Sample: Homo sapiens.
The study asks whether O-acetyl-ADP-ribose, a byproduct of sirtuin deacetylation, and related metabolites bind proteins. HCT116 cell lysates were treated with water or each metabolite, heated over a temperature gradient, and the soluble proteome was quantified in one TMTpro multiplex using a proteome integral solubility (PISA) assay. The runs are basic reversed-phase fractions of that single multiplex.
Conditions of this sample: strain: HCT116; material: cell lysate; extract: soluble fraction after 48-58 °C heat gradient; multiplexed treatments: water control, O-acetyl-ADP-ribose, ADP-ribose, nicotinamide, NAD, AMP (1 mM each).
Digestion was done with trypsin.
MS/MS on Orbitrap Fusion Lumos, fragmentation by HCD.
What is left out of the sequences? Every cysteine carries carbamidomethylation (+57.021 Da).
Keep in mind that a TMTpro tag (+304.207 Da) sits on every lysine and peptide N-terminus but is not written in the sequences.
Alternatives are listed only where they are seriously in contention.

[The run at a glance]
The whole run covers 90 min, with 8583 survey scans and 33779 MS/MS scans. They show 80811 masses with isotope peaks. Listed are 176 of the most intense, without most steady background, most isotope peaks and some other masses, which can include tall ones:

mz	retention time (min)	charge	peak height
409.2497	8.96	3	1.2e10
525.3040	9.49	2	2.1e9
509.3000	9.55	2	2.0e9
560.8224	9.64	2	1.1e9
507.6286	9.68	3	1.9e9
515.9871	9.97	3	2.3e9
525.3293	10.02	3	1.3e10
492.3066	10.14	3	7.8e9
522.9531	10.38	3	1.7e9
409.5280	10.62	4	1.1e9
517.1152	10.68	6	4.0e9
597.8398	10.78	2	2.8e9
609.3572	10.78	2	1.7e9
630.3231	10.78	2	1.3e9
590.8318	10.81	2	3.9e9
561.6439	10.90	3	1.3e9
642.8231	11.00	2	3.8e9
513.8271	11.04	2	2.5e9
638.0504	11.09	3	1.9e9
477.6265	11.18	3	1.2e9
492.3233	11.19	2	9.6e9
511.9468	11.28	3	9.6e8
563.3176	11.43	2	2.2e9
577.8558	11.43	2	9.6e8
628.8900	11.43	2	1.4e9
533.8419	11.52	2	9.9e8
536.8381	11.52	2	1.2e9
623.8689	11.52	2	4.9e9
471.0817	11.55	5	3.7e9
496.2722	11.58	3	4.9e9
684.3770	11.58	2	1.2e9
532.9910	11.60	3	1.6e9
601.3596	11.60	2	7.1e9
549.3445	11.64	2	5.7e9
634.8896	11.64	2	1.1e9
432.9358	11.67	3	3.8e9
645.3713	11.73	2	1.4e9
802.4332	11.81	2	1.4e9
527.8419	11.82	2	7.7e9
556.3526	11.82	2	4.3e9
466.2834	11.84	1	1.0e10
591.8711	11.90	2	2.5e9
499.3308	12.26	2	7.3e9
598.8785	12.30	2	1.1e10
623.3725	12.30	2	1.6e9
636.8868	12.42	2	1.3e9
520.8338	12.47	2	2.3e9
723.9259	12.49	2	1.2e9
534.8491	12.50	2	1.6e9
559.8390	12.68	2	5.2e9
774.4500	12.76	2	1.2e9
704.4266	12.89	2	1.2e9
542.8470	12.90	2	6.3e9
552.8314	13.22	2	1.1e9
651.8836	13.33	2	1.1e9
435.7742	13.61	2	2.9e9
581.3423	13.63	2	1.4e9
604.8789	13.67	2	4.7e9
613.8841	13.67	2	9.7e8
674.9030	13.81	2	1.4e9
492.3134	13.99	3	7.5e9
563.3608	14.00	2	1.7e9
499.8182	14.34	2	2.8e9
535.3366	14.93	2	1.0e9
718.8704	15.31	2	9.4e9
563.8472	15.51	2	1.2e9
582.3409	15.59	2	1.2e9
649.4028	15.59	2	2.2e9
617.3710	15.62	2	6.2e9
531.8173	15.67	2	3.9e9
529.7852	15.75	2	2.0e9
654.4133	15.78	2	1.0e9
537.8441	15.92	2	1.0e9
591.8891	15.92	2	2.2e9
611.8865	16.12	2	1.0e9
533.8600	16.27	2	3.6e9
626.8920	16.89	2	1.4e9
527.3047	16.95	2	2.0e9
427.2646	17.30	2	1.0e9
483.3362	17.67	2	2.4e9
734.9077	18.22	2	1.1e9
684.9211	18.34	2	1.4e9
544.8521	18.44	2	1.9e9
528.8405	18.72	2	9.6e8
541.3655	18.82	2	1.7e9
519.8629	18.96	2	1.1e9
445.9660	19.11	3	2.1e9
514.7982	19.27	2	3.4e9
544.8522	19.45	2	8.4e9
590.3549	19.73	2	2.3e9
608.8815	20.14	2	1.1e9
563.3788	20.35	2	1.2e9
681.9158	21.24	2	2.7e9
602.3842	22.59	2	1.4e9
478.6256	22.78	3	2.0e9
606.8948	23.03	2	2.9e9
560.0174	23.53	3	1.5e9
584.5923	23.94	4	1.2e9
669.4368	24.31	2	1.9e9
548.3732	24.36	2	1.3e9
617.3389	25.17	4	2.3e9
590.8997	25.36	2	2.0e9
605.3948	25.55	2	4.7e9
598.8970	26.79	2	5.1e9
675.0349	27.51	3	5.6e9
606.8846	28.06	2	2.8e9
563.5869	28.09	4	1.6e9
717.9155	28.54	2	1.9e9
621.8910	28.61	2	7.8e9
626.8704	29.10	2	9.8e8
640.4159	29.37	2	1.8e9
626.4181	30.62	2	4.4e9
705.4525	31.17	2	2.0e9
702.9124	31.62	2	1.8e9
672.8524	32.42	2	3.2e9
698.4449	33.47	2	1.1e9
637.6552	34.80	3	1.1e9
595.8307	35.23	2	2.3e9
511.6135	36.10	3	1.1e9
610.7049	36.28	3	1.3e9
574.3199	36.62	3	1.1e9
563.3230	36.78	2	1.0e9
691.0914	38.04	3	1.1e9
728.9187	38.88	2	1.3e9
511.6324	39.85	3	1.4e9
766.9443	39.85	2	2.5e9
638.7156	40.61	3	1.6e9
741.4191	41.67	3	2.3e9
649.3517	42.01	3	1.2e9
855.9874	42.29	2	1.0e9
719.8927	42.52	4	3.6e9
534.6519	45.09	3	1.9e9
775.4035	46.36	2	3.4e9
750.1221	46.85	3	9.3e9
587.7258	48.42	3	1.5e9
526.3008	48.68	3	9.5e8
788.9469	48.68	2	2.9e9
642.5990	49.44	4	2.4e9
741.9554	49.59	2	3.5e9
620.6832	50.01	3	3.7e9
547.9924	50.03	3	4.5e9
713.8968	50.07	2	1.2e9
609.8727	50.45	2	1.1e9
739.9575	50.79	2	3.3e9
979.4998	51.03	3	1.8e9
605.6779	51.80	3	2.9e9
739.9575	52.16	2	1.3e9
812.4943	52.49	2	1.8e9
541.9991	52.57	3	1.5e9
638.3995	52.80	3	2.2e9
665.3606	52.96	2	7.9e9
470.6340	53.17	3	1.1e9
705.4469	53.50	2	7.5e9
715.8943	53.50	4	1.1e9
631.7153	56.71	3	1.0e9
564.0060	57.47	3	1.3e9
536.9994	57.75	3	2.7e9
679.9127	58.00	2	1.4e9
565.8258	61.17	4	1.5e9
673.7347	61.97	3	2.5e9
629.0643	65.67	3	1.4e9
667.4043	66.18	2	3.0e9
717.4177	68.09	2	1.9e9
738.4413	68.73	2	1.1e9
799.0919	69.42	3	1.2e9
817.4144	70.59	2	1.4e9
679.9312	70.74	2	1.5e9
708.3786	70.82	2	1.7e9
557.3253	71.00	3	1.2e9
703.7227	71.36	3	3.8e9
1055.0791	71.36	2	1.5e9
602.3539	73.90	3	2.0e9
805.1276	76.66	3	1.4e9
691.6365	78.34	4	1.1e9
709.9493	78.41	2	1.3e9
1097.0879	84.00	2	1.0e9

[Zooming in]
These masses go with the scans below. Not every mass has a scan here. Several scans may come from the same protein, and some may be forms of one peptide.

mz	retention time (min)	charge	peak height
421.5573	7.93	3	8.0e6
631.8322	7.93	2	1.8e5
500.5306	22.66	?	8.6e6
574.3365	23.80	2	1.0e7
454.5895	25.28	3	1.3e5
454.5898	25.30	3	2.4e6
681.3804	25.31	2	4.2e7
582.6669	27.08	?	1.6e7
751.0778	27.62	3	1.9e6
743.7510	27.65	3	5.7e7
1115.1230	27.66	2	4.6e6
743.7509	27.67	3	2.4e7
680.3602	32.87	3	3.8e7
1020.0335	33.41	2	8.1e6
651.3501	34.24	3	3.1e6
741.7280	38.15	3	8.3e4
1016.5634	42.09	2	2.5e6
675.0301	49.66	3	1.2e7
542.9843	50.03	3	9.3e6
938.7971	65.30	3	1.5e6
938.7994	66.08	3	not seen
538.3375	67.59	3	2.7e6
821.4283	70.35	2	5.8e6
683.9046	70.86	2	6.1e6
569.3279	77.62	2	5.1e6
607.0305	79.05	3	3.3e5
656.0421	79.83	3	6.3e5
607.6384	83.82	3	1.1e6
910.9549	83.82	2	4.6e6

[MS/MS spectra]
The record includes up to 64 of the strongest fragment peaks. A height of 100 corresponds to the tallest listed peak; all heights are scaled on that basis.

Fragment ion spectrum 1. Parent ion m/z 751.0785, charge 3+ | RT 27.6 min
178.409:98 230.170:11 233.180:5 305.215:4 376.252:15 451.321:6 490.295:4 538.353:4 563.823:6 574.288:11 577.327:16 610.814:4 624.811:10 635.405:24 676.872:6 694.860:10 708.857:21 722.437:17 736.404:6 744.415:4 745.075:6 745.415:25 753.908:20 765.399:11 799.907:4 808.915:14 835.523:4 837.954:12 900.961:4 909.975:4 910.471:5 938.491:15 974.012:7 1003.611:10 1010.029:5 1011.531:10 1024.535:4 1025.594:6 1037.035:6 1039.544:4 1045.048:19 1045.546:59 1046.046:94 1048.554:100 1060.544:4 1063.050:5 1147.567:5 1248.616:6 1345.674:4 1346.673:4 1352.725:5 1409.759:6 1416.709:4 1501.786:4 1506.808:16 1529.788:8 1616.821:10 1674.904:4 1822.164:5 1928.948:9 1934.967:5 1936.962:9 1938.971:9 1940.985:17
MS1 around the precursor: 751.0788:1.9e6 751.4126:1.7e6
Peptide: AGGSPAPGPETPAISPSK with a sodium ion in place of a proton (+21.982 Da) (unlocalised) - highly likely
Source protein: Deoxyuridine 5'-triphosphate nucleotidohydrolase, mitochondrial (DUT, P33316)
Peak assignments: cleaved tag (305.215), b1 (376.252), y1 (451.321), b3 (490.295), y2 (538.353), b4 (577.327), y3 (635.405), y10++ (676.872), y4 (722.437), p-H2O+++ (745.075), b6 (745.415), y12++ (753.908), y5 (835.523), y14++ (837.954), y16++ (909.975), y16++ 13C (910.471), y17++ (938.491), y7 (1003.611), b10 (1147.567), b11 (1248.616), b12 (1345.674), b12 13C (1346.673), y10 (1352.725), y11 (1409.759), b13 (1416.709), a14 (1501.786), y12 (1506.808), b14 (1529.788), b15 (1616.821), y14 (1674.904)

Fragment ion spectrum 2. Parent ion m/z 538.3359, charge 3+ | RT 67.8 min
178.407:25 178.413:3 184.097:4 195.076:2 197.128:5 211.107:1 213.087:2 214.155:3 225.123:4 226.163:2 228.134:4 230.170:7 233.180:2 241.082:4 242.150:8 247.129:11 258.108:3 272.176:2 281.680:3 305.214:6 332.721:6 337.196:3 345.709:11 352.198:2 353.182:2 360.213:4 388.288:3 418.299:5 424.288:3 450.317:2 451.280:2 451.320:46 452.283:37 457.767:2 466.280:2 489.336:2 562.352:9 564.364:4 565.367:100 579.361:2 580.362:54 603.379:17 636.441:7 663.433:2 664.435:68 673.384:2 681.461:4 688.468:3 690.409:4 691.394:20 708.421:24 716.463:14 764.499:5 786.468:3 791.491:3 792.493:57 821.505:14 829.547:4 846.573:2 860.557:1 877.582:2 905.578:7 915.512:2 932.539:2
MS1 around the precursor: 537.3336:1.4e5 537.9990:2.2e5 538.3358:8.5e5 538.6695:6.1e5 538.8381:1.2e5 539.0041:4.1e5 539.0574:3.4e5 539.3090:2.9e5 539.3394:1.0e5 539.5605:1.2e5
Peptide: FLVQLQEK - almost certain
Source protein: Cleavage and polyadenylation specificity factor subunit 5 (NUDT21, O43809)
Peak assignments: internal QL-CO (214.155), y1++ (226.163), internal VQ (228.134), internal QL (242.150), internal QE (258.108), y2-H2O++ (281.680), cleaved tag (305.214), y3-H2O++ (345.709), a1 (424.288), y1 (451.320), b1 (452.283), y5-H2O++ (466.280), y2-H2O (562.352), b2 (565.367), y2 (580.362), a3 (636.441), b3 (664.435), y3-H2O (690.409), y3-NH3 (691.394), y3 (708.421), a4 (764.499), b4 (792.493), y4 (821.505), a5 (877.582), b5 (905.578), y5-NH3 (932.539)

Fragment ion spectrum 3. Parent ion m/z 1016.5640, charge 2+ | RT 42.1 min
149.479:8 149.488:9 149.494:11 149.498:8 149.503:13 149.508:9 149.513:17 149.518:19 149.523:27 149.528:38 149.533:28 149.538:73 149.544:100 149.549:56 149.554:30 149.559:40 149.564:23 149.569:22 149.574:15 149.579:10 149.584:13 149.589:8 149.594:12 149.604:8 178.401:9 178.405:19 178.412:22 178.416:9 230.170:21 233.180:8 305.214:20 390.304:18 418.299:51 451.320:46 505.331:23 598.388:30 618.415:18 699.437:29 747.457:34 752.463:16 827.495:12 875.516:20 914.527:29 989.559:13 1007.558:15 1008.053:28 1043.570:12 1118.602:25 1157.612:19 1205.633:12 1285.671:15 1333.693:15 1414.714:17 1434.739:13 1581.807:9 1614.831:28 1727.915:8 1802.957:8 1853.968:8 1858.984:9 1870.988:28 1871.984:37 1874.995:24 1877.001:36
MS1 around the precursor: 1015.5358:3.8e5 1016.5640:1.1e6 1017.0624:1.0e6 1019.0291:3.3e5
Peptide: ISLEQNESQTFK - almost certain
Source protein: Kinesin-like protein KIF13A (KIF13A, Q9H1H9)
Peak assignments: cleaved tag (305.214), a1 (390.304), b1 (418.299), y1 (451.320), b2 (505.331), y2 (598.388), b3 (618.415), y3 (699.437), b4 (747.457), y4 (827.495), b5 (875.516), y5 (914.527), b6 (989.559), p-H2O++ (1007.558), p-NH3++ (1008.053), y6 (1043.570), b7 (1118.602), y7 (1157.612), b8 (1205.633), y8 (1285.671), b9 (1333.693), y9 (1414.714), b10 (1434.739), b11 (1581.807), y11 (1614.831)

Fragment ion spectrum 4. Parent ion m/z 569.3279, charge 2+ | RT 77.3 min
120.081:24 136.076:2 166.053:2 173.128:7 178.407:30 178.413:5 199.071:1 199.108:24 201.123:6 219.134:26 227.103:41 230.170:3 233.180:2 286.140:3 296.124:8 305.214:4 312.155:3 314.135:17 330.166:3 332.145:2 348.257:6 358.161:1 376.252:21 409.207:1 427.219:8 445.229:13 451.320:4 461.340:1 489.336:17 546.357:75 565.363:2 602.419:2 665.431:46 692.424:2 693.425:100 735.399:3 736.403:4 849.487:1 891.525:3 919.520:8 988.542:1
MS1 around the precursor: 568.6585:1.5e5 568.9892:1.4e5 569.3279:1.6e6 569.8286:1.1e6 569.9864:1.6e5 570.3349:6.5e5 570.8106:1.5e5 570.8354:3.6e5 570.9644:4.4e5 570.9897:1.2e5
Peptide: ALGFPESL - almost certain
Source protein: UV excision repair protein RAD23 homolog A (RAD23A, P54725)
Peak assignments: immonium F (120.081), internal PE-CO (199.108), y2-H2O (201.123), y2 (219.134), internal PE (227.103), internal PES-H2O (296.124), cleaved tag (305.214), internal PES (314.135), y3-H2O (330.166), a1 (348.257), b1 (376.252), y4-H2O (427.219), y4 (445.229), a2 (461.340), b2 (489.336), b3 (546.357), a4 (665.431), b4 (693.425), a6 (891.525), b6 (919.520), b7-H2O (988.542)

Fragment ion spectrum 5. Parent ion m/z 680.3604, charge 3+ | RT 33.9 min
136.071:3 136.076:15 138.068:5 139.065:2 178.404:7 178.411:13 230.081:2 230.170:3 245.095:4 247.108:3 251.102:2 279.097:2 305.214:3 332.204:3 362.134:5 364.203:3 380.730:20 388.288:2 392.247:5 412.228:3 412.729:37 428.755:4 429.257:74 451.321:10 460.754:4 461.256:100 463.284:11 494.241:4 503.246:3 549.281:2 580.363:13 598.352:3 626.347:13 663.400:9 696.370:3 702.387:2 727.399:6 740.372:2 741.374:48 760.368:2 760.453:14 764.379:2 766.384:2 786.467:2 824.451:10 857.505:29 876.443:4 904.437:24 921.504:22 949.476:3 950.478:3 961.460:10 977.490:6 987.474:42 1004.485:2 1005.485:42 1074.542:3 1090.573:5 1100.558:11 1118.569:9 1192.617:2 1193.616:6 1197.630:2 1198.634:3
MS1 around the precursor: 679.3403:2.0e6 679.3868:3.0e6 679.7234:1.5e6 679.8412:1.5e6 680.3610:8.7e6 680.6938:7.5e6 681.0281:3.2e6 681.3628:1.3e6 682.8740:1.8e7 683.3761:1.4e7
Peptide: SAYDYTIPPM[+15.9949]EK - almost certain
Source protein: Deoxyuridine 5'-triphosphate nucleotidohydrolase, mitochondrial (DUT, P33316)
Peak assignments: immonium Y (136.076), internal PM[+15.9949] (245.095), internal YD-CO (251.102), internal YD (279.097), cleaved tag (305.214), y3-CH4SO++ (332.204), y3++ (364.203), y4-CH4SO++ (380.730), b1 (392.247), y4++ (412.729), y5-CH4SO++ (429.257), y1 (451.321), y5++ (461.256), b2 (463.284), y2 (580.363), a3 (598.352), b3 (626.347), y3-CH4SO (663.400), y3 (727.399), b4 (741.374), y4-CH4SO (760.453), y4 (824.451), y5-CH4SO (857.505), a5 (876.443), b5 (904.437), y5 (921.504), a6 (977.490), b6-H2O (987.474), b6 (1005.485), a7 (1090.573), b7-H2O (1100.558), b7 (1118.569)

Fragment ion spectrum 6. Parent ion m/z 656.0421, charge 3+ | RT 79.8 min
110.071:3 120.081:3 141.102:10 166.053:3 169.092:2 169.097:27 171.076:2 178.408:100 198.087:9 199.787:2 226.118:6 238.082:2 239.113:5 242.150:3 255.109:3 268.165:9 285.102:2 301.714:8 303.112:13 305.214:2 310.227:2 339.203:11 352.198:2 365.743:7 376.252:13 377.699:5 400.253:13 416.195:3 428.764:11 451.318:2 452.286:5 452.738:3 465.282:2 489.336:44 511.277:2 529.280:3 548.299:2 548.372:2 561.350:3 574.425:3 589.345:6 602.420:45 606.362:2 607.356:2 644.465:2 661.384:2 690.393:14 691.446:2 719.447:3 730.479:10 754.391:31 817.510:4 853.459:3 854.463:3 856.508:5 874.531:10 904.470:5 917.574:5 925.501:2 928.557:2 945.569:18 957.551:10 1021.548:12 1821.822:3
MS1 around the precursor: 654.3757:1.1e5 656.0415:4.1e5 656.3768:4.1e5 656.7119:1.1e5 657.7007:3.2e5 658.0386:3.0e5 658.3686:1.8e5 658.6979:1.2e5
Peptide: ALLQSGAPAVPQLLHM[+15.9949] - almost certain
Source protein: Nuclear factor NF-kappa-B p100 subunit (NFKB2, Q00653)
Peak assignments: immonium H (110.071), internal AP-CO (141.102), y1 (166.053), internal AP (169.097), internal PQ (226.118), y2-CH4SO (239.113), internal LQ (242.150), internal PAV (268.165), y2-H2O (285.102), y2 (303.112), cleaved tag (305.214), internal PQL (339.203), y3-CH4SO (352.198), b1 (376.252), y6++ (377.699), y3 (416.195), internal PQLL (452.286), y4-CH4SO (465.282), b2 (489.336), y9++ (511.277), y4 (529.280), a3 (574.425), internal PQLLH (589.345), b3 (602.420), internal PAVPQL (606.362), y6-CH4SO (690.393), b4 (730.479), y6 (754.391), b5 (817.510), y7 (853.459), b6 (874.531), a7 (917.574), b7 (945.569), y9-CH4SO (957.551), y9 (1021.548)

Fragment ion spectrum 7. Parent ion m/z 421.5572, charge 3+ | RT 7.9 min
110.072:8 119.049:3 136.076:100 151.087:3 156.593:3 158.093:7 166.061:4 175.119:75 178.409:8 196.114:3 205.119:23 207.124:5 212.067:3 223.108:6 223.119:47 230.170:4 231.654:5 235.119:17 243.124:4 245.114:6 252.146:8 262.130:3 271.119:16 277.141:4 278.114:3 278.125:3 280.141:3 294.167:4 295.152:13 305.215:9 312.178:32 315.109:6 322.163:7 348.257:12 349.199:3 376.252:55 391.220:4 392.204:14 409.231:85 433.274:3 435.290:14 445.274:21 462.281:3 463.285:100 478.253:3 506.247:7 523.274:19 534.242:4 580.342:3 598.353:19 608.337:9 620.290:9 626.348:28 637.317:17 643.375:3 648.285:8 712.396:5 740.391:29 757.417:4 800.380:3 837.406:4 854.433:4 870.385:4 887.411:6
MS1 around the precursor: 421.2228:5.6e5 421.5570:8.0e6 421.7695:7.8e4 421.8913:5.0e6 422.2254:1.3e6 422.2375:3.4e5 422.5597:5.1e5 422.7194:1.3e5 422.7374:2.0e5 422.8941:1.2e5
Peptide: ASYNNPHR - almost certain
Source protein: UV excision repair protein RAD23 homolog A (RAD23A, P54725)
Peak assignments: immonium H (110.072), immonium Y (136.076), y2++ (156.593), y1-NH3 (158.093), y1 (175.119), y3++ (205.119), internal PH-CO (207.124), internal PH (235.119), internal YN (278.114), y2-H2O (294.167), y2-NH3 (295.152), cleaved tag (305.215), y2 (312.178), a1 (348.257), b1 (376.252), y3-H2O (391.220), y3-NH3 (392.204), y3 (409.231), a2 (435.290), b2-H2O (445.274), b2 (463.285), y4-NH3 (506.247), y4 (523.274), a3 (598.353), b3-H2O (608.337), y5-NH3 (620.290), b3 (626.348), y5 (637.317), a4 (712.396), b4 (740.391), y6 (800.380), b5-NH3 (837.406), b5 (854.433), y7-NH3 (870.385), y7 (887.411)

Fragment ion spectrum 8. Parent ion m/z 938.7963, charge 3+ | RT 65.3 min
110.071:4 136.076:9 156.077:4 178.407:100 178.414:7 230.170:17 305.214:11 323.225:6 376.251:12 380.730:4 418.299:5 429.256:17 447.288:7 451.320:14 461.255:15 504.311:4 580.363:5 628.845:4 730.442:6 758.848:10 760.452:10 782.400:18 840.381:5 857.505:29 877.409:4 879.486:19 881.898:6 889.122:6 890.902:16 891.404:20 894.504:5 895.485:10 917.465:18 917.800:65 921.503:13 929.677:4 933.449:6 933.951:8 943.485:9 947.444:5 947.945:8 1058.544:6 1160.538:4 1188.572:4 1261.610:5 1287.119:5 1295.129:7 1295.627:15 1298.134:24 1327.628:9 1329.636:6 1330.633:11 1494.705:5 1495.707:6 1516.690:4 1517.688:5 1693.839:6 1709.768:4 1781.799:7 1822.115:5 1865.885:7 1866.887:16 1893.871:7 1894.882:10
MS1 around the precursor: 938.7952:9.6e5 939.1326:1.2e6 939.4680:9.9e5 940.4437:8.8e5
Against scan 5, this peptide measures about 775.31 Da heavier. Shared peaks include scan 5's y1, y2, y5 and y5++. Moved by the same mass: scan 5's b4 to 1516.690 (b11 here), b7 to 1893.871 (b14 here).
Peptide: AAGYDLYSAYDYTIPPM[+15.9949]EK and a sodium ion in place of a proton (+21.982 Da), position not fixed by the fragments - highly likely
Source protein: Deoxyuridine 5'-triphosphate nucleotidohydrolase, mitochondrial (DUT, P33316)
Peak assignments: immonium Y (136.076), cleaved tag (305.214), b1 (376.251), y5-CH4SO++ (429.256), b2 (447.288), y1 (451.320), y5++ (461.255), b3 (504.311), y2 (580.363), y4-CH4SO (760.452), b5 (782.400), y5-CH4SO (857.505), b6 (895.485), p-CH4SO+++ (917.465), y5 (921.503), b7 (1058.544), b11 (1516.690), b11 13C (1517.688), a14 (1865.885), b14 (1893.871), b14 13C (1894.882)

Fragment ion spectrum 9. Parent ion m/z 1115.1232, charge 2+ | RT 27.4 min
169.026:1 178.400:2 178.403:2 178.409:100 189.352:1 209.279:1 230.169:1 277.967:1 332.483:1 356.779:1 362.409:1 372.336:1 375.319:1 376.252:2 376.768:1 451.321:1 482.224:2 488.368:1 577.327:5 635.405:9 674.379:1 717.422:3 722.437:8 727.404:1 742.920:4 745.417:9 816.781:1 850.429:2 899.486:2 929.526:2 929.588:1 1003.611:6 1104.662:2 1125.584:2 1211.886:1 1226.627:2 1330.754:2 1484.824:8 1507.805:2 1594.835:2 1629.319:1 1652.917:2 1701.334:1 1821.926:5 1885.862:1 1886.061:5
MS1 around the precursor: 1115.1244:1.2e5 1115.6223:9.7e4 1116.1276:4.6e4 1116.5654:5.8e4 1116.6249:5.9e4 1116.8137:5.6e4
Relative to scan 1, this peptide measures about 21.98 Da lighter. Shared peaks include that scan's b1, b4, b6, y1, y3, y4 and y7. Shifted by that mass: that scan's b10 to 1125.584, b11 to 1226.627, b14 to 1507.805, b15 to 1594.835, y10 to 1330.754.
Peptide: AGGSPAPGPETPAISPSK - almost certain
Source protein: Deoxyuridine 5'-triphosphate nucleotidohydrolase, mitochondrial (DUT, P33316)
Peak assignments: b1 (376.252), y1 (451.321), internal PGPET (482.224), b4 (577.327), y3 (635.405), b5 (674.379), a6 (717.422), y4 (722.437), b6-H2O (727.404), y12++ (742.920), b6 (745.417), b8 (899.486), y7 (1003.611), y8 (1104.662), b10 (1125.584), b11 (1226.627), y10 (1330.754), y12 (1484.824), b14 (1507.805), b15 (1594.835), y14 (1652.917)

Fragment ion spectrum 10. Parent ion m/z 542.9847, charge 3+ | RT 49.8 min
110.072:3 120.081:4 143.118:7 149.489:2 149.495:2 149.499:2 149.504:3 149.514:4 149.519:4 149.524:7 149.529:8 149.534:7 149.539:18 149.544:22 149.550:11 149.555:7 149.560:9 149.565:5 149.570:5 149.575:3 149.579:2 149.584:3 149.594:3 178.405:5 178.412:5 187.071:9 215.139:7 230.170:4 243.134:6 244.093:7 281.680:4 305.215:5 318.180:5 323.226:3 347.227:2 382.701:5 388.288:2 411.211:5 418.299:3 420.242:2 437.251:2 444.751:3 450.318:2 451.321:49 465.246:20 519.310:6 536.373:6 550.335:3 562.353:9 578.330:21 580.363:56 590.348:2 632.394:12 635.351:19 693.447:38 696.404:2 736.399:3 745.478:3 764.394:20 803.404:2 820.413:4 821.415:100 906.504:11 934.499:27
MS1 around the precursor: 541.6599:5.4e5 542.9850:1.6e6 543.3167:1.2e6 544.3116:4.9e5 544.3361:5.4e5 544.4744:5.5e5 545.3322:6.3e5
Peptide: CLGEGILEK - almost certain
Source protein: Kinesin-like protein KIF13A (KIF13A, Q9H1H9)
Peak assignments: internal GE (187.071), internal LE-CO (215.139), internal LE (243.134), internal GEG (244.093), y2-H2O++ (281.680), cleaved tag (305.215), y3++ (347.227), a1 (437.251), y1 (451.321), b1 (465.246), a2 (550.335), y2-H2O (562.353), b2 (578.330), y2 (580.363), b3 (635.351), y3 (693.447), a4 (736.399), b4 (764.394), b5-H2O (803.404), b5 (821.415), a6 (906.504), b6 (934.499)

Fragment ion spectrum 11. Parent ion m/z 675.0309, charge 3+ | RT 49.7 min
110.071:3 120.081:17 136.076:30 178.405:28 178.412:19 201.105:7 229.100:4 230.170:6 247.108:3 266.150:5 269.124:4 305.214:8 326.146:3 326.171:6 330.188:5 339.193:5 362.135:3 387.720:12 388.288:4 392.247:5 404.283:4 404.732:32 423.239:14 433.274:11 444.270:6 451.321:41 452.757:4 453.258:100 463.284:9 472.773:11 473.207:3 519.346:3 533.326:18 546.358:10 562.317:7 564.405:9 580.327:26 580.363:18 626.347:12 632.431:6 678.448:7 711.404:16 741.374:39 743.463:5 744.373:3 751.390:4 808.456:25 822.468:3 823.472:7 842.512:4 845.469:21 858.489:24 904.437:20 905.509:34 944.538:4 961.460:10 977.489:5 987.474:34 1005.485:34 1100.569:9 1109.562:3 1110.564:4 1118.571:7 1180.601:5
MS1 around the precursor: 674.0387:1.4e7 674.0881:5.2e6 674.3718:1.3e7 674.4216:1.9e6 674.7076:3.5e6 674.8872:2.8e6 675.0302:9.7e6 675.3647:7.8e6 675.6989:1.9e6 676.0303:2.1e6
Relative to scan 5, the neutral mass is about 15.99 Da lighter. Recurring here: scan 5's b2, b3, b4, b5, b6, b7, y1 and y2. Shifted by that mass, divided by the ion's charge: that scan's y3 to 711.404, y4 to 808.456, y4++ to 404.732, y5 to 905.509, y5++ to 453.258.
Peptide: SAYDYTIPPMEK - almost certain
Source protein: Deoxyuridine 5'-triphosphate nucleotidohydrolase, mitochondrial (DUT, P33316)
Peak assignments: immonium Y (136.076), internal PM-CO (201.105), internal PM (229.100), cleaved tag (305.214), b1 (392.247), y4++ (404.732), y1 (451.321), y5++ (453.258), b2 (463.284), y2 (580.363), b3 (626.347), y3 (711.404), b4 (741.374), y4 (808.456), b5 (904.437), y5 (905.509), a6 (977.489), b6-H2O (987.474), b6 (1005.485), b7-H2O (1100.569), b7 (1118.571)

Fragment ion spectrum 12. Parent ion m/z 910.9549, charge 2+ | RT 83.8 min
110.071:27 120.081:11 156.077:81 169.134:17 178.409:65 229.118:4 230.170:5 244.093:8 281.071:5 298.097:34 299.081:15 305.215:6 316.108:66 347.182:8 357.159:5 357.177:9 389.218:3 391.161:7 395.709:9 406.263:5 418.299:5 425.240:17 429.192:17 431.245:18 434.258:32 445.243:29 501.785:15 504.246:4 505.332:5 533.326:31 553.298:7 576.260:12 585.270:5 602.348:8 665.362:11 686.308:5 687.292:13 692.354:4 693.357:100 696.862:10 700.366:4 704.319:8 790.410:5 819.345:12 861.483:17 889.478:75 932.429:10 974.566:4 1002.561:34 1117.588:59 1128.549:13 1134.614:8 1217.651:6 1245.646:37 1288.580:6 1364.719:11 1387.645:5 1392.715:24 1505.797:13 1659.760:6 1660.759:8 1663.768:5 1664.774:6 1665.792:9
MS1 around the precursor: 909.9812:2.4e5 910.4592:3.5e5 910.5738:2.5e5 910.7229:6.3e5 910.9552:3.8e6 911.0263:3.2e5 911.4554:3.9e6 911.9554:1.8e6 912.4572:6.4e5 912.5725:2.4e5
Peptide: EVCPVLDQFLCH - almost certain
Source protein: Serine/threonine-protein phosphatase 4 regulatory subunit 2 (PPP4R2, Q9NY27)
Peak assignments: immonium H (110.071), immonium F (120.081), y1 (156.077), internal LD (229.118), internal DQ (244.093), y2-H2O (298.097), cleaved tag (305.215), y2 (316.108), internal VCP (357.159), internal LDQ (357.177), internal QFL (389.218), internal DQF (391.161), a1 (406.263), internal PVLD (425.240), y3 (429.192), b1 (434.258), internal LDQF (504.246), a2 (505.332), b2 (533.326), internal PVLDQ (553.298), y4 (576.260), a3 (665.362), y5-NH3 (687.292), b3 (693.357), internal PVLDQF (700.366), y5 (704.319), b4 (790.410), y6 (819.345), a5 (861.483), b5 (889.478), y7 (932.429), a6 (974.566), b6 (1002.561), b7 (1117.588), y9 (1128.549), a8 (1217.651), b8 (1245.646), y10 (1288.580), a9 (1364.719), y11 (1387.645), b9 (1392.715), b10 (1505.797)

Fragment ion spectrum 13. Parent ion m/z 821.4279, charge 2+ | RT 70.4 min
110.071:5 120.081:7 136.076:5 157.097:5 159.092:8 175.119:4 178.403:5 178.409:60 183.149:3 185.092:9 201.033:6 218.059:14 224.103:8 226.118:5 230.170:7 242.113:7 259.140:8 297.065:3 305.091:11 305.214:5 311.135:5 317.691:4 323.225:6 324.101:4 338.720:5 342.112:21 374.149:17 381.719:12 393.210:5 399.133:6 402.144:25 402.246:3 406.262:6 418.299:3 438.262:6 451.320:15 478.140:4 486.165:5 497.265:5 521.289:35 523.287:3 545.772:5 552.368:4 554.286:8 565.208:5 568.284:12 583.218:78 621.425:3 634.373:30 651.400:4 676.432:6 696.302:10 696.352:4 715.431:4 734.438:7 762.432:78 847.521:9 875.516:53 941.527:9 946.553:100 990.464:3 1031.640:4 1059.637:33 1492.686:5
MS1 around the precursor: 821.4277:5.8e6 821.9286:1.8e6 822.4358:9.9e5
Peptide: TDIQIALPSGCY - almost certain
Source protein: Deoxyuridine 5'-triphosphate nucleotidohydrolase, mitochondrial (DUT, P33316)
Peak assignments: immonium Y (136.076), internal PS-CO (157.097), internal PS (185.092), internal GC (218.059), internal PSG-H2O (224.103), internal PSG (242.113), internal SGC (305.091), cleaved tag (305.214), y2-H2O (324.101), y2 (342.112), y3 (399.133), internal PSGC (402.144), b1 (406.262), y4 (486.165), b2 (521.289), y5-H2O (565.208), y5 (583.218), b3 (634.373), y6 (696.302), a4 (734.438), b4 (762.432), a5 (847.521), b5 (875.516), b6 (946.553), y9-H2O (990.464), a7 (1031.640), b7 (1059.637)

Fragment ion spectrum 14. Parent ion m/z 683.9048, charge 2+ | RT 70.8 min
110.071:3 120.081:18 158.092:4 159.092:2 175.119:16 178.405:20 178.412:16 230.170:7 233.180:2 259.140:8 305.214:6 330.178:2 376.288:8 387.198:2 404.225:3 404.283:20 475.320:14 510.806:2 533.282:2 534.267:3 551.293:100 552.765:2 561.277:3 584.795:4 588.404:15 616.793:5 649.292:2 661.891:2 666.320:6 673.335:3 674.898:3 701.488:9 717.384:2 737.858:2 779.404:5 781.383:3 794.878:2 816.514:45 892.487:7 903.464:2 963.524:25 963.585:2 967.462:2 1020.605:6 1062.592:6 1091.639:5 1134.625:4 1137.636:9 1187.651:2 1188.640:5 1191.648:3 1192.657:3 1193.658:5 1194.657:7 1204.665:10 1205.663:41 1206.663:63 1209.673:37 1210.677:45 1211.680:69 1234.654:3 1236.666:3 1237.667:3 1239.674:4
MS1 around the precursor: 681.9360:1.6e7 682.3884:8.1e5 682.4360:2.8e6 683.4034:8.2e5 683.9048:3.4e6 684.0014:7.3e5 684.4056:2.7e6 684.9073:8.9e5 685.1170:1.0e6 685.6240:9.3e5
Peptide: VALLDFGATR - almost certain
Source protein: Atypical kinase COQ8A, mitochondrial (COQ8A, Q8NI60)
Peak assignments: immonium F (120.081), y1-NH3 (158.092), y1 (175.119), y2-NH3 (259.140), cleaved tag (305.214), y3-NH3 (330.178), a1 (376.288), y4-NH3 (387.198), y4 (404.225), b1 (404.283), b2 (475.320), y5-H2O (533.282), y5-NH3 (534.267), y5 (551.293), b3 (588.404), y6-NH3 (649.292), y6 (666.320), p-H2O++ (674.898), b4 (701.488), y7 (779.404), b5 (816.514), y8 (892.487), y9 (963.524), b6 (963.585), b7 (1020.605), b8 (1091.639)

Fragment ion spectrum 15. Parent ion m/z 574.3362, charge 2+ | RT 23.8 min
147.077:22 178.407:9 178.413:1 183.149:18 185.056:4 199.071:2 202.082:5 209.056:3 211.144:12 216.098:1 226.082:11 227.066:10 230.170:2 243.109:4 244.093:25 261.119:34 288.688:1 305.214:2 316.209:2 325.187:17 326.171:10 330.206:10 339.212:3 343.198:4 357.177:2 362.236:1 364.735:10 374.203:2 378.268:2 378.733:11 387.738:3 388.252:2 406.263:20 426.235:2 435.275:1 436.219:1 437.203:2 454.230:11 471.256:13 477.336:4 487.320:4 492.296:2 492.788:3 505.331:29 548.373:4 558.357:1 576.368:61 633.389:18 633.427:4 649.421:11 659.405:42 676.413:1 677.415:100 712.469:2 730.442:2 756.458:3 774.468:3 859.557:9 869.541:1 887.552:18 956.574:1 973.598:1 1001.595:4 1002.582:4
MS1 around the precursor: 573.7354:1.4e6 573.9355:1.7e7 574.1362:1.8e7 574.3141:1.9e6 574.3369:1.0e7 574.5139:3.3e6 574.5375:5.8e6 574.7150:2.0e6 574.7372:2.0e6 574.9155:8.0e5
Peptide: TVATPLNQ - almost certain
Source protein: Eukaryotic translation initiation factor 4H (EIF4H, Q15056)
Peak assignments: y1 (147.077), internal PL-CO (183.149), internal PL (211.144), y2-H2O (243.109), y2-NH3 (244.093), y2 (261.119), cleaved tag (305.214), internal PLN (325.187), y3-NH3 (357.177), y3 (374.203), a1 (378.268), b1 (406.263), internal TPLN (426.235), y4-NH3 (454.230), y4 (471.256), a2 (477.336), b2-H2O (487.320), b2 (505.331), a3 (548.373), b3-H2O (558.357), b3 (576.368), a4 (649.421), b4-H2O (659.405), b4 (677.415), b5-H2O (756.458), b5 (774.468), a6 (859.557), b6-H2O (869.541), b6 (887.552), a7 (973.598), b7 (1001.595)

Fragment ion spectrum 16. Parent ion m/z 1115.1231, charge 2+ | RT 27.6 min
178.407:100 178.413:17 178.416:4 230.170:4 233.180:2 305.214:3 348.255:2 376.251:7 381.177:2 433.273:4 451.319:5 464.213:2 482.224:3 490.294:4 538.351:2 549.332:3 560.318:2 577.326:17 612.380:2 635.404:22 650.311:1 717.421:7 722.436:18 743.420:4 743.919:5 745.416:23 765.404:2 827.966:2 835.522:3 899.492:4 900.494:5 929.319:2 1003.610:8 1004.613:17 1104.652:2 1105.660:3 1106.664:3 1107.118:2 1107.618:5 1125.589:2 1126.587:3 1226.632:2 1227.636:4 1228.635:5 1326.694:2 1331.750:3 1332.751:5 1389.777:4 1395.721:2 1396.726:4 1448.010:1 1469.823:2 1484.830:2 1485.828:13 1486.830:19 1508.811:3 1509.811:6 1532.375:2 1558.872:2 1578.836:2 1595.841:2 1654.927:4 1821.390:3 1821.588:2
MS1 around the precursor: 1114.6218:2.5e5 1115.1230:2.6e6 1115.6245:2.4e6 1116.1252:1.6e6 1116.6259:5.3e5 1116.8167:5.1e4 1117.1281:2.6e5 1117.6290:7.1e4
The same precursor as scan 9 and at about the same time. Shared peaks include scan 9's b10, b11, y1, y3, y4, y7, y8 and y12.
Peptide: AGGSPAPGPETPAISPSK - almost certain
Source protein: Deoxyuridine 5'-triphosphate nucleotidohydrolase, mitochondrial (DUT, P33316)
Peak assignments: cleaved tag (305.214), a1 (348.255), b1 (376.251), internal PGPE (381.177), b2 (433.273), y1 (451.319), internal PGPET (482.224), b3 (490.294), y2 (538.351), a4 (549.332), b4 (577.326), y3 (635.404), a6 (717.421), y4 (722.436), b6 (745.416), y5 (835.522), b8 (899.492), y7 (1003.610), y8 (1104.652), b10 (1125.589), b11 (1226.632), y12 (1484.830)

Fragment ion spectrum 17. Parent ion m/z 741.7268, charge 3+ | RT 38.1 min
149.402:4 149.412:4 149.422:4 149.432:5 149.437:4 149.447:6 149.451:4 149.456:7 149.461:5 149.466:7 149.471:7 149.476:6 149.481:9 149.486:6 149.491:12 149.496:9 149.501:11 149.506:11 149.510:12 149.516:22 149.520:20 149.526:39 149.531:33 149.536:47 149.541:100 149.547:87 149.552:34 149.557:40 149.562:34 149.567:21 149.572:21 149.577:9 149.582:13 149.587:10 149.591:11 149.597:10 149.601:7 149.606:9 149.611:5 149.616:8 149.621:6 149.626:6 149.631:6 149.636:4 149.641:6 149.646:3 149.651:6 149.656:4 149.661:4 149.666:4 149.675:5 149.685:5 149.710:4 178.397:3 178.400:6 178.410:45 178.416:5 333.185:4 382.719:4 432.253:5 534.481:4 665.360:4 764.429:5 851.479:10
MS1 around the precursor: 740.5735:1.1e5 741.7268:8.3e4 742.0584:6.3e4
Peptide: NVM[+15.9949]VVSCVYPSSEK - about even
Source protein: Serine/threonine-protein phosphatase 4 regulatory subunit 2 (PPP4R2, Q9NY27), if the peptide is right
Peak assignments: b3 (665.360), b4 (764.429), y5 (851.479)

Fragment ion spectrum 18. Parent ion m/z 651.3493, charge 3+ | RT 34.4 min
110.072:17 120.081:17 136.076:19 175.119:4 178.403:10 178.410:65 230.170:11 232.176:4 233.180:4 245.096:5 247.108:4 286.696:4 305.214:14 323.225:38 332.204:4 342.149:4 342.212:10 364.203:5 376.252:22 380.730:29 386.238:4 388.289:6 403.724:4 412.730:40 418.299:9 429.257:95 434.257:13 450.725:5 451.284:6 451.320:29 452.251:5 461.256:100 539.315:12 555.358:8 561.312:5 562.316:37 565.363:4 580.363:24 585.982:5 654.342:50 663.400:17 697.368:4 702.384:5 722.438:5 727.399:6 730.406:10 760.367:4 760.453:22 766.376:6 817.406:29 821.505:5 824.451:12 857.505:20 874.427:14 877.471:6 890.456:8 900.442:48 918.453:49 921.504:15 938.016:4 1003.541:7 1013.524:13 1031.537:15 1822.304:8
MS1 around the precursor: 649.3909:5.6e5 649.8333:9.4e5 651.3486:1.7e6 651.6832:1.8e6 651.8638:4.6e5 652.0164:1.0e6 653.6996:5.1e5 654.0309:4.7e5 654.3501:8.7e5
Relative to scan 5, this peptide measures about 87.03 Da lighter. The peaks in common include that scan's y1, y2, y3, y3++, y4, y4++, y5 and y5++. Moved by the same mass: scan 5's b2 to 376.252 (b1 here), b3 to 539.315 (b2 here), b4 to 654.342 (b3 here), b5 to 817.406 (b4 here), b6 to 918.453 (b5 here).
Peptide: AYDYTIPPM[+15.9949]EK - almost certain
Source protein: Deoxyuridine 5'-triphosphate nucleotidohydrolase, mitochondrial (DUT, P33316)
Peak assignments: immonium Y (136.076), internal PM[+15.9949] (245.096), cleaved tag (305.214), y3-CH4SO++ (332.204), internal PPM[+15.9949] (342.149), y3++ (364.203), b1 (376.252), y4-CH4SO++ (380.730), y4-H2O++ (403.724), y4++ (412.730), y5-CH4SO++ (429.257), y1 (451.320), y5-H2O++ (452.251), y5++ (461.256), b2 (539.315), y2 (580.363), b3 (654.342), y3-CH4SO (663.400), y3 (727.399), y4-CH4SO (760.453), b4 (817.406), y4 (824.451), y5-CH4SO (857.505), a5 (890.456), b5-H2O (900.442), b5 (918.453), y5 (921.504), a6 (1003.541), b6-H2O (1013.524), b6 (1031.537)

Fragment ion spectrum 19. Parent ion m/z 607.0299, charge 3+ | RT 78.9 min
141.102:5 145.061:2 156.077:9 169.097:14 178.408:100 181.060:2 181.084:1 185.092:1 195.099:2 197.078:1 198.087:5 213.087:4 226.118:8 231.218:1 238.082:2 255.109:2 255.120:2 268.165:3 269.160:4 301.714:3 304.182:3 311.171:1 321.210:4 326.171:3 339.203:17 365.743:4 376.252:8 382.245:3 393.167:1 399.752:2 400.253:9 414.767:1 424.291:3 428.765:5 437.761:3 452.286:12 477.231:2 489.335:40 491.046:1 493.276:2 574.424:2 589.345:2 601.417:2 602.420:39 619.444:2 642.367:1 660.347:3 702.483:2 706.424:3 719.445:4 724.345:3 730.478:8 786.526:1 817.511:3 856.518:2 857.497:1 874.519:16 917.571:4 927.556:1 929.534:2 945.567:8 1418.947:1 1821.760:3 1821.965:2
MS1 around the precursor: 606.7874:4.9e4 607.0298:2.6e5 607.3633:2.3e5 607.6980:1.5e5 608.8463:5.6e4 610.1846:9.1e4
Relative to scan 6, this peptide measures about 147.04 Da lighter. Shared peaks include that scan's b1, b2, b3, b4, b5 and b7. Shifted by that mass, divided by the ion's charge: that scan's y2 to 156.077 (y1 here), y3 to 269.160 (y2 here), y4 to 382.245 (y3 here), y6++ to 304.182 (y5++ here), y7 to 706.424 (y6 here).
Peptide: ALLQSGAPAVPQLLH - almost certain
Source protein: Nuclear factor NF-kappa-B p100 subunit (NFKB2, Q00653)
Peak assignments: y1 (156.077), internal GAP (226.118), internal PAV (268.165), y2 (269.160), y5++ (304.182), internal PQL (339.203), b1 (376.252), y3 (382.245), y8++ (437.761), internal PQLL (452.286), b2 (489.335), y4-NH3 (493.276), a3 (574.424), b3 (602.420), a4 (702.483), y6 (706.424), b4 (730.478), b5 (817.511), b6-H2O (856.518), b6-NH3 (857.497), a7 (917.571), b7-H2O (927.556), b7 (945.567)

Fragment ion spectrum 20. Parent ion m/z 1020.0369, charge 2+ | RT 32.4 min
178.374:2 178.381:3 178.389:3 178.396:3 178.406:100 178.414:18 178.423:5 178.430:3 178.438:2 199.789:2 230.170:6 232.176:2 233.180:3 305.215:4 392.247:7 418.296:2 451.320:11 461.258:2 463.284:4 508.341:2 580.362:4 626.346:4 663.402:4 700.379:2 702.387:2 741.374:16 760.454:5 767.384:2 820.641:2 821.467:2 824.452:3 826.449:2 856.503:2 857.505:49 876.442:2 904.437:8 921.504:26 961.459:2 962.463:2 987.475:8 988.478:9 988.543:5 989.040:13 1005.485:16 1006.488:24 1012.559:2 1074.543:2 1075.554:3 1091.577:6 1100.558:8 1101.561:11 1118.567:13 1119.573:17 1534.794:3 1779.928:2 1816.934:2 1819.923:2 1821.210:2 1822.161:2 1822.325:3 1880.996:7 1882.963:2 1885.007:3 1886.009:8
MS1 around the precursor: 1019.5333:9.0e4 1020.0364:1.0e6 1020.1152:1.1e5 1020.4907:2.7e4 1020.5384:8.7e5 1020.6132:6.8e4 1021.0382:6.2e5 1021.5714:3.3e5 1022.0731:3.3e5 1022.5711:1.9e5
Same neutral mass as scan 5, in a different charge state, but 2 min earlier. Shared peaks include scan 5's b4, b5, b6, b7, y1, y2, y4 and y5.
Peptide: SAYDYTIPPM[+15.9949]EK - almost certain
Source protein: Deoxyuridine 5'-triphosphate nucleotidohydrolase, mitochondrial (DUT, P33316)
Peak assignments: cleaved tag (305.215), b1 (392.247), y1 (451.320), b2 (463.284), y2 (580.362), b3 (626.346), y3-CH4SO (663.402), b4 (741.374), y4-CH4SO (760.454), y4 (824.452), y5-CH4SO (857.505), a5 (876.442), b5 (904.437), y5 (921.504), b6-H2O (987.475), b6-H2O 13C (988.478), b6 (1005.485), b7-H2O (1100.558), b7 (1118.567), b7 13C (1119.573)

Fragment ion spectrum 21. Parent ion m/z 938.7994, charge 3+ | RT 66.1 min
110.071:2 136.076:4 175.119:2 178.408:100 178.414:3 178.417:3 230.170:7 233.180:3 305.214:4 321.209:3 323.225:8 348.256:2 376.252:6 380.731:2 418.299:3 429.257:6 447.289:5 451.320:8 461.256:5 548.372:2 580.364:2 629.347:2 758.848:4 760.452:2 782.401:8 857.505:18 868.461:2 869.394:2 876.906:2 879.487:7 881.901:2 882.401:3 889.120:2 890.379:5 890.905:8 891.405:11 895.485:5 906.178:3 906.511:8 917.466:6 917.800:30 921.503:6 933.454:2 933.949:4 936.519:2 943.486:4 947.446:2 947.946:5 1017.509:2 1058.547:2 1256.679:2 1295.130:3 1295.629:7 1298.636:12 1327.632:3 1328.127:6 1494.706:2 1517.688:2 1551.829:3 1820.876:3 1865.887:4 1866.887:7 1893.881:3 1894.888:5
Peptide: AAGYDLYSAYDYTIPPM[+15.9949]EK with a sodium ion in place of a proton (+21.982 Da); the site is not settled - about even
Source protein: Deoxyuridine 5'-triphosphate nucleotidohydrolase, mitochondrial (DUT, P33316), if the peptide is right
Peak assignments: immonium Y (136.076), cleaved tag (305.214), a1 (348.256), b1 (376.252), y5-CH4SO++ (429.257), b2 (447.289), y1 (451.320), y5++ (461.256), y2 (580.364), y4-CH4SO (760.452), b5 (782.401), y5-CH4SO (857.505), b6 (895.485), p-CH4SO+++ (917.466), y5 (921.503), b7 (1058.547), a14 (1865.887), a14 13C (1866.887), b14 (1893.881), b14 13C (1894.888)

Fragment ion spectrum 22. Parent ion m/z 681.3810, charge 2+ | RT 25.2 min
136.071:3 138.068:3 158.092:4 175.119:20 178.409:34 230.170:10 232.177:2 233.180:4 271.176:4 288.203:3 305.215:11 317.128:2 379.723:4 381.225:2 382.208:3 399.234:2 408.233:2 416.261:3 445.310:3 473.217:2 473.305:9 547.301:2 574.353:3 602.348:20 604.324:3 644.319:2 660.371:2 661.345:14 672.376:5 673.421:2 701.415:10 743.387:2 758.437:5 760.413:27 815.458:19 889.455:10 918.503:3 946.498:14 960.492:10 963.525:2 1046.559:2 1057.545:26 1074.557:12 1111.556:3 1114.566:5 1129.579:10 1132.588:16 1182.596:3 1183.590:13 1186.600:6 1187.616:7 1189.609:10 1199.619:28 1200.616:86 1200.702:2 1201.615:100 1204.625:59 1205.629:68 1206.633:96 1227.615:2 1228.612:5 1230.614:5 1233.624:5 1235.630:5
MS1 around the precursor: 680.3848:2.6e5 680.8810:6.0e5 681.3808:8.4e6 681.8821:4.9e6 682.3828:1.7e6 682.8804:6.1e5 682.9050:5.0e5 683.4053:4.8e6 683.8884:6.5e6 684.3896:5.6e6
Peptide: PAEVGGMQLR - almost certain
Source protein: Deoxyuridine 5'-triphosphate nucleotidohydrolase, mitochondrial (DUT, P33316)
Peak assignments: y1-NH3 (158.092), y1 (175.119), y2-NH3 (271.176), y2 (288.203), cleaved tag (305.215), internal GMQ (317.128), y3-NH3 (399.234), y3 (416.261), a2 (445.310), b2 (473.305), y4 (547.301), a3 (574.353), b3 (602.348), y5 (604.324), y6-NH3 (644.319), y6 (661.345), p-H2O++ (672.376), a4 (673.421), b4 (701.415), y7-NH3 (743.387), b5 (758.437), y7 (760.413), b6 (815.458), y8 (889.455), a7 (918.503), b7 (946.498), y9 (960.492), a8 (1046.559), b8 (1074.557)

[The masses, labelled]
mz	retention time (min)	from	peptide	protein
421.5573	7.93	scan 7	ASYNNPHR	RAD23A
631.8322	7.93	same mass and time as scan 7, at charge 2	ASYNNPHR	RAD23A
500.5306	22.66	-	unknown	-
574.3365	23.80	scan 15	TVATPLNQ	EIF4H
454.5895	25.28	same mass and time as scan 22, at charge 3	PAEVGGMQLR	DUT
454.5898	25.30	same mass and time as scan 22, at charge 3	PAEVGGMQLR	DUT
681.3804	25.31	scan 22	PAEVGGMQLR	DUT
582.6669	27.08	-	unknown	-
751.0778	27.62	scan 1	AGGSPAPGPETPAISPSK + a sodium ion in place of a proton (+21.982 Da) (site open)	DUT
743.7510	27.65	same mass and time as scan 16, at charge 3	AGGSPAPGPETPAISPSK	DUT
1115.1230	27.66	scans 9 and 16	AGGSPAPGPETPAISPSK	DUT
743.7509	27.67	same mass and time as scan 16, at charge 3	AGGSPAPGPETPAISPSK	DUT
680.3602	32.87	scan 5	SAYDYTIPPM[+15.9949]EK	DUT
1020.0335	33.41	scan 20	SAYDYTIPPM[+15.9949]EK	DUT
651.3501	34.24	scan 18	AYDYTIPPM[+15.9949]EK	DUT
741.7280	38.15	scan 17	NVM[+15.9949]VVSCVYPSSEK (uncertain)	PPP4R2, if the peptide is right
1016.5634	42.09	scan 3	ISLEQNESQTFK	KIF13A
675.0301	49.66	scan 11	SAYDYTIPPMEK	DUT
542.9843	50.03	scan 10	CLGEGILEK	KIF13A
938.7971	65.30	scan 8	AAGYDLYSAYDYTIPPM[+15.9949]EK with a sodium ion in place of a proton (+21.982 Da); the site is not settled	DUT
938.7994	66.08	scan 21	AAGYDLYSAYDYTIPPM[+15.9949]EK with a sodium ion in place of a proton (+21.982 Da); the site is not settled (only a guess)	DUT, if the peptide is right
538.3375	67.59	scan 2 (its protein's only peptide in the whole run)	FLVQLQEK	NUDT21 (rests on one peptide)
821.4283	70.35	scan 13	TDIQIALPSGCY	DUT
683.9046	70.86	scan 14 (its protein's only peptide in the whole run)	VALLDFGATR	COQ8A (rests on one peptide)
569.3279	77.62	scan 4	ALGFPESL	RAD23A
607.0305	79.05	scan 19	ALLQSGAPAVPQLLH	NFKB2
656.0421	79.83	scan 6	ALLQSGAPAVPQLLHM[+15.9949]	NFKB2
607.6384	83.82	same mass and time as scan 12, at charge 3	EVCPVLDQFLCH	PPP4R2
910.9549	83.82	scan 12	EVCPVLDQFLCH	PPP4R2

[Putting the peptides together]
- Scans 1, 5, 8, 9, 11, 13, 16, 18, 20 and 22: 6 peptides of Deoxyuridine 5'-triphosphate nucleotidohydrolase, mitochondrial (DUT, P33316). These scans cover residues 85-102, 106-115, 133-151 and 156-167 of its 252 residues. Scan 21 may belong here too.
- Scans 3 and 10: 2 peptides of Kinesin-like protein KIF13A (KIF13A, Q9H1H9). These scans cover residues 81-89 and 133-144 of its 1805 residues.
- Scans 4 and 7: 2 peptides of UV excision repair protein RAD23 homolog A (RAD23A, P54725). These scans cover residues 186-193 and 329-336 of its 363 residues.
- Scans 6 and 19: 2 peptides of Nuclear factor NF-kappa-B p100 subunit (NFKB2, Q00653). These scans cover residues 580-595 of its 900 residues.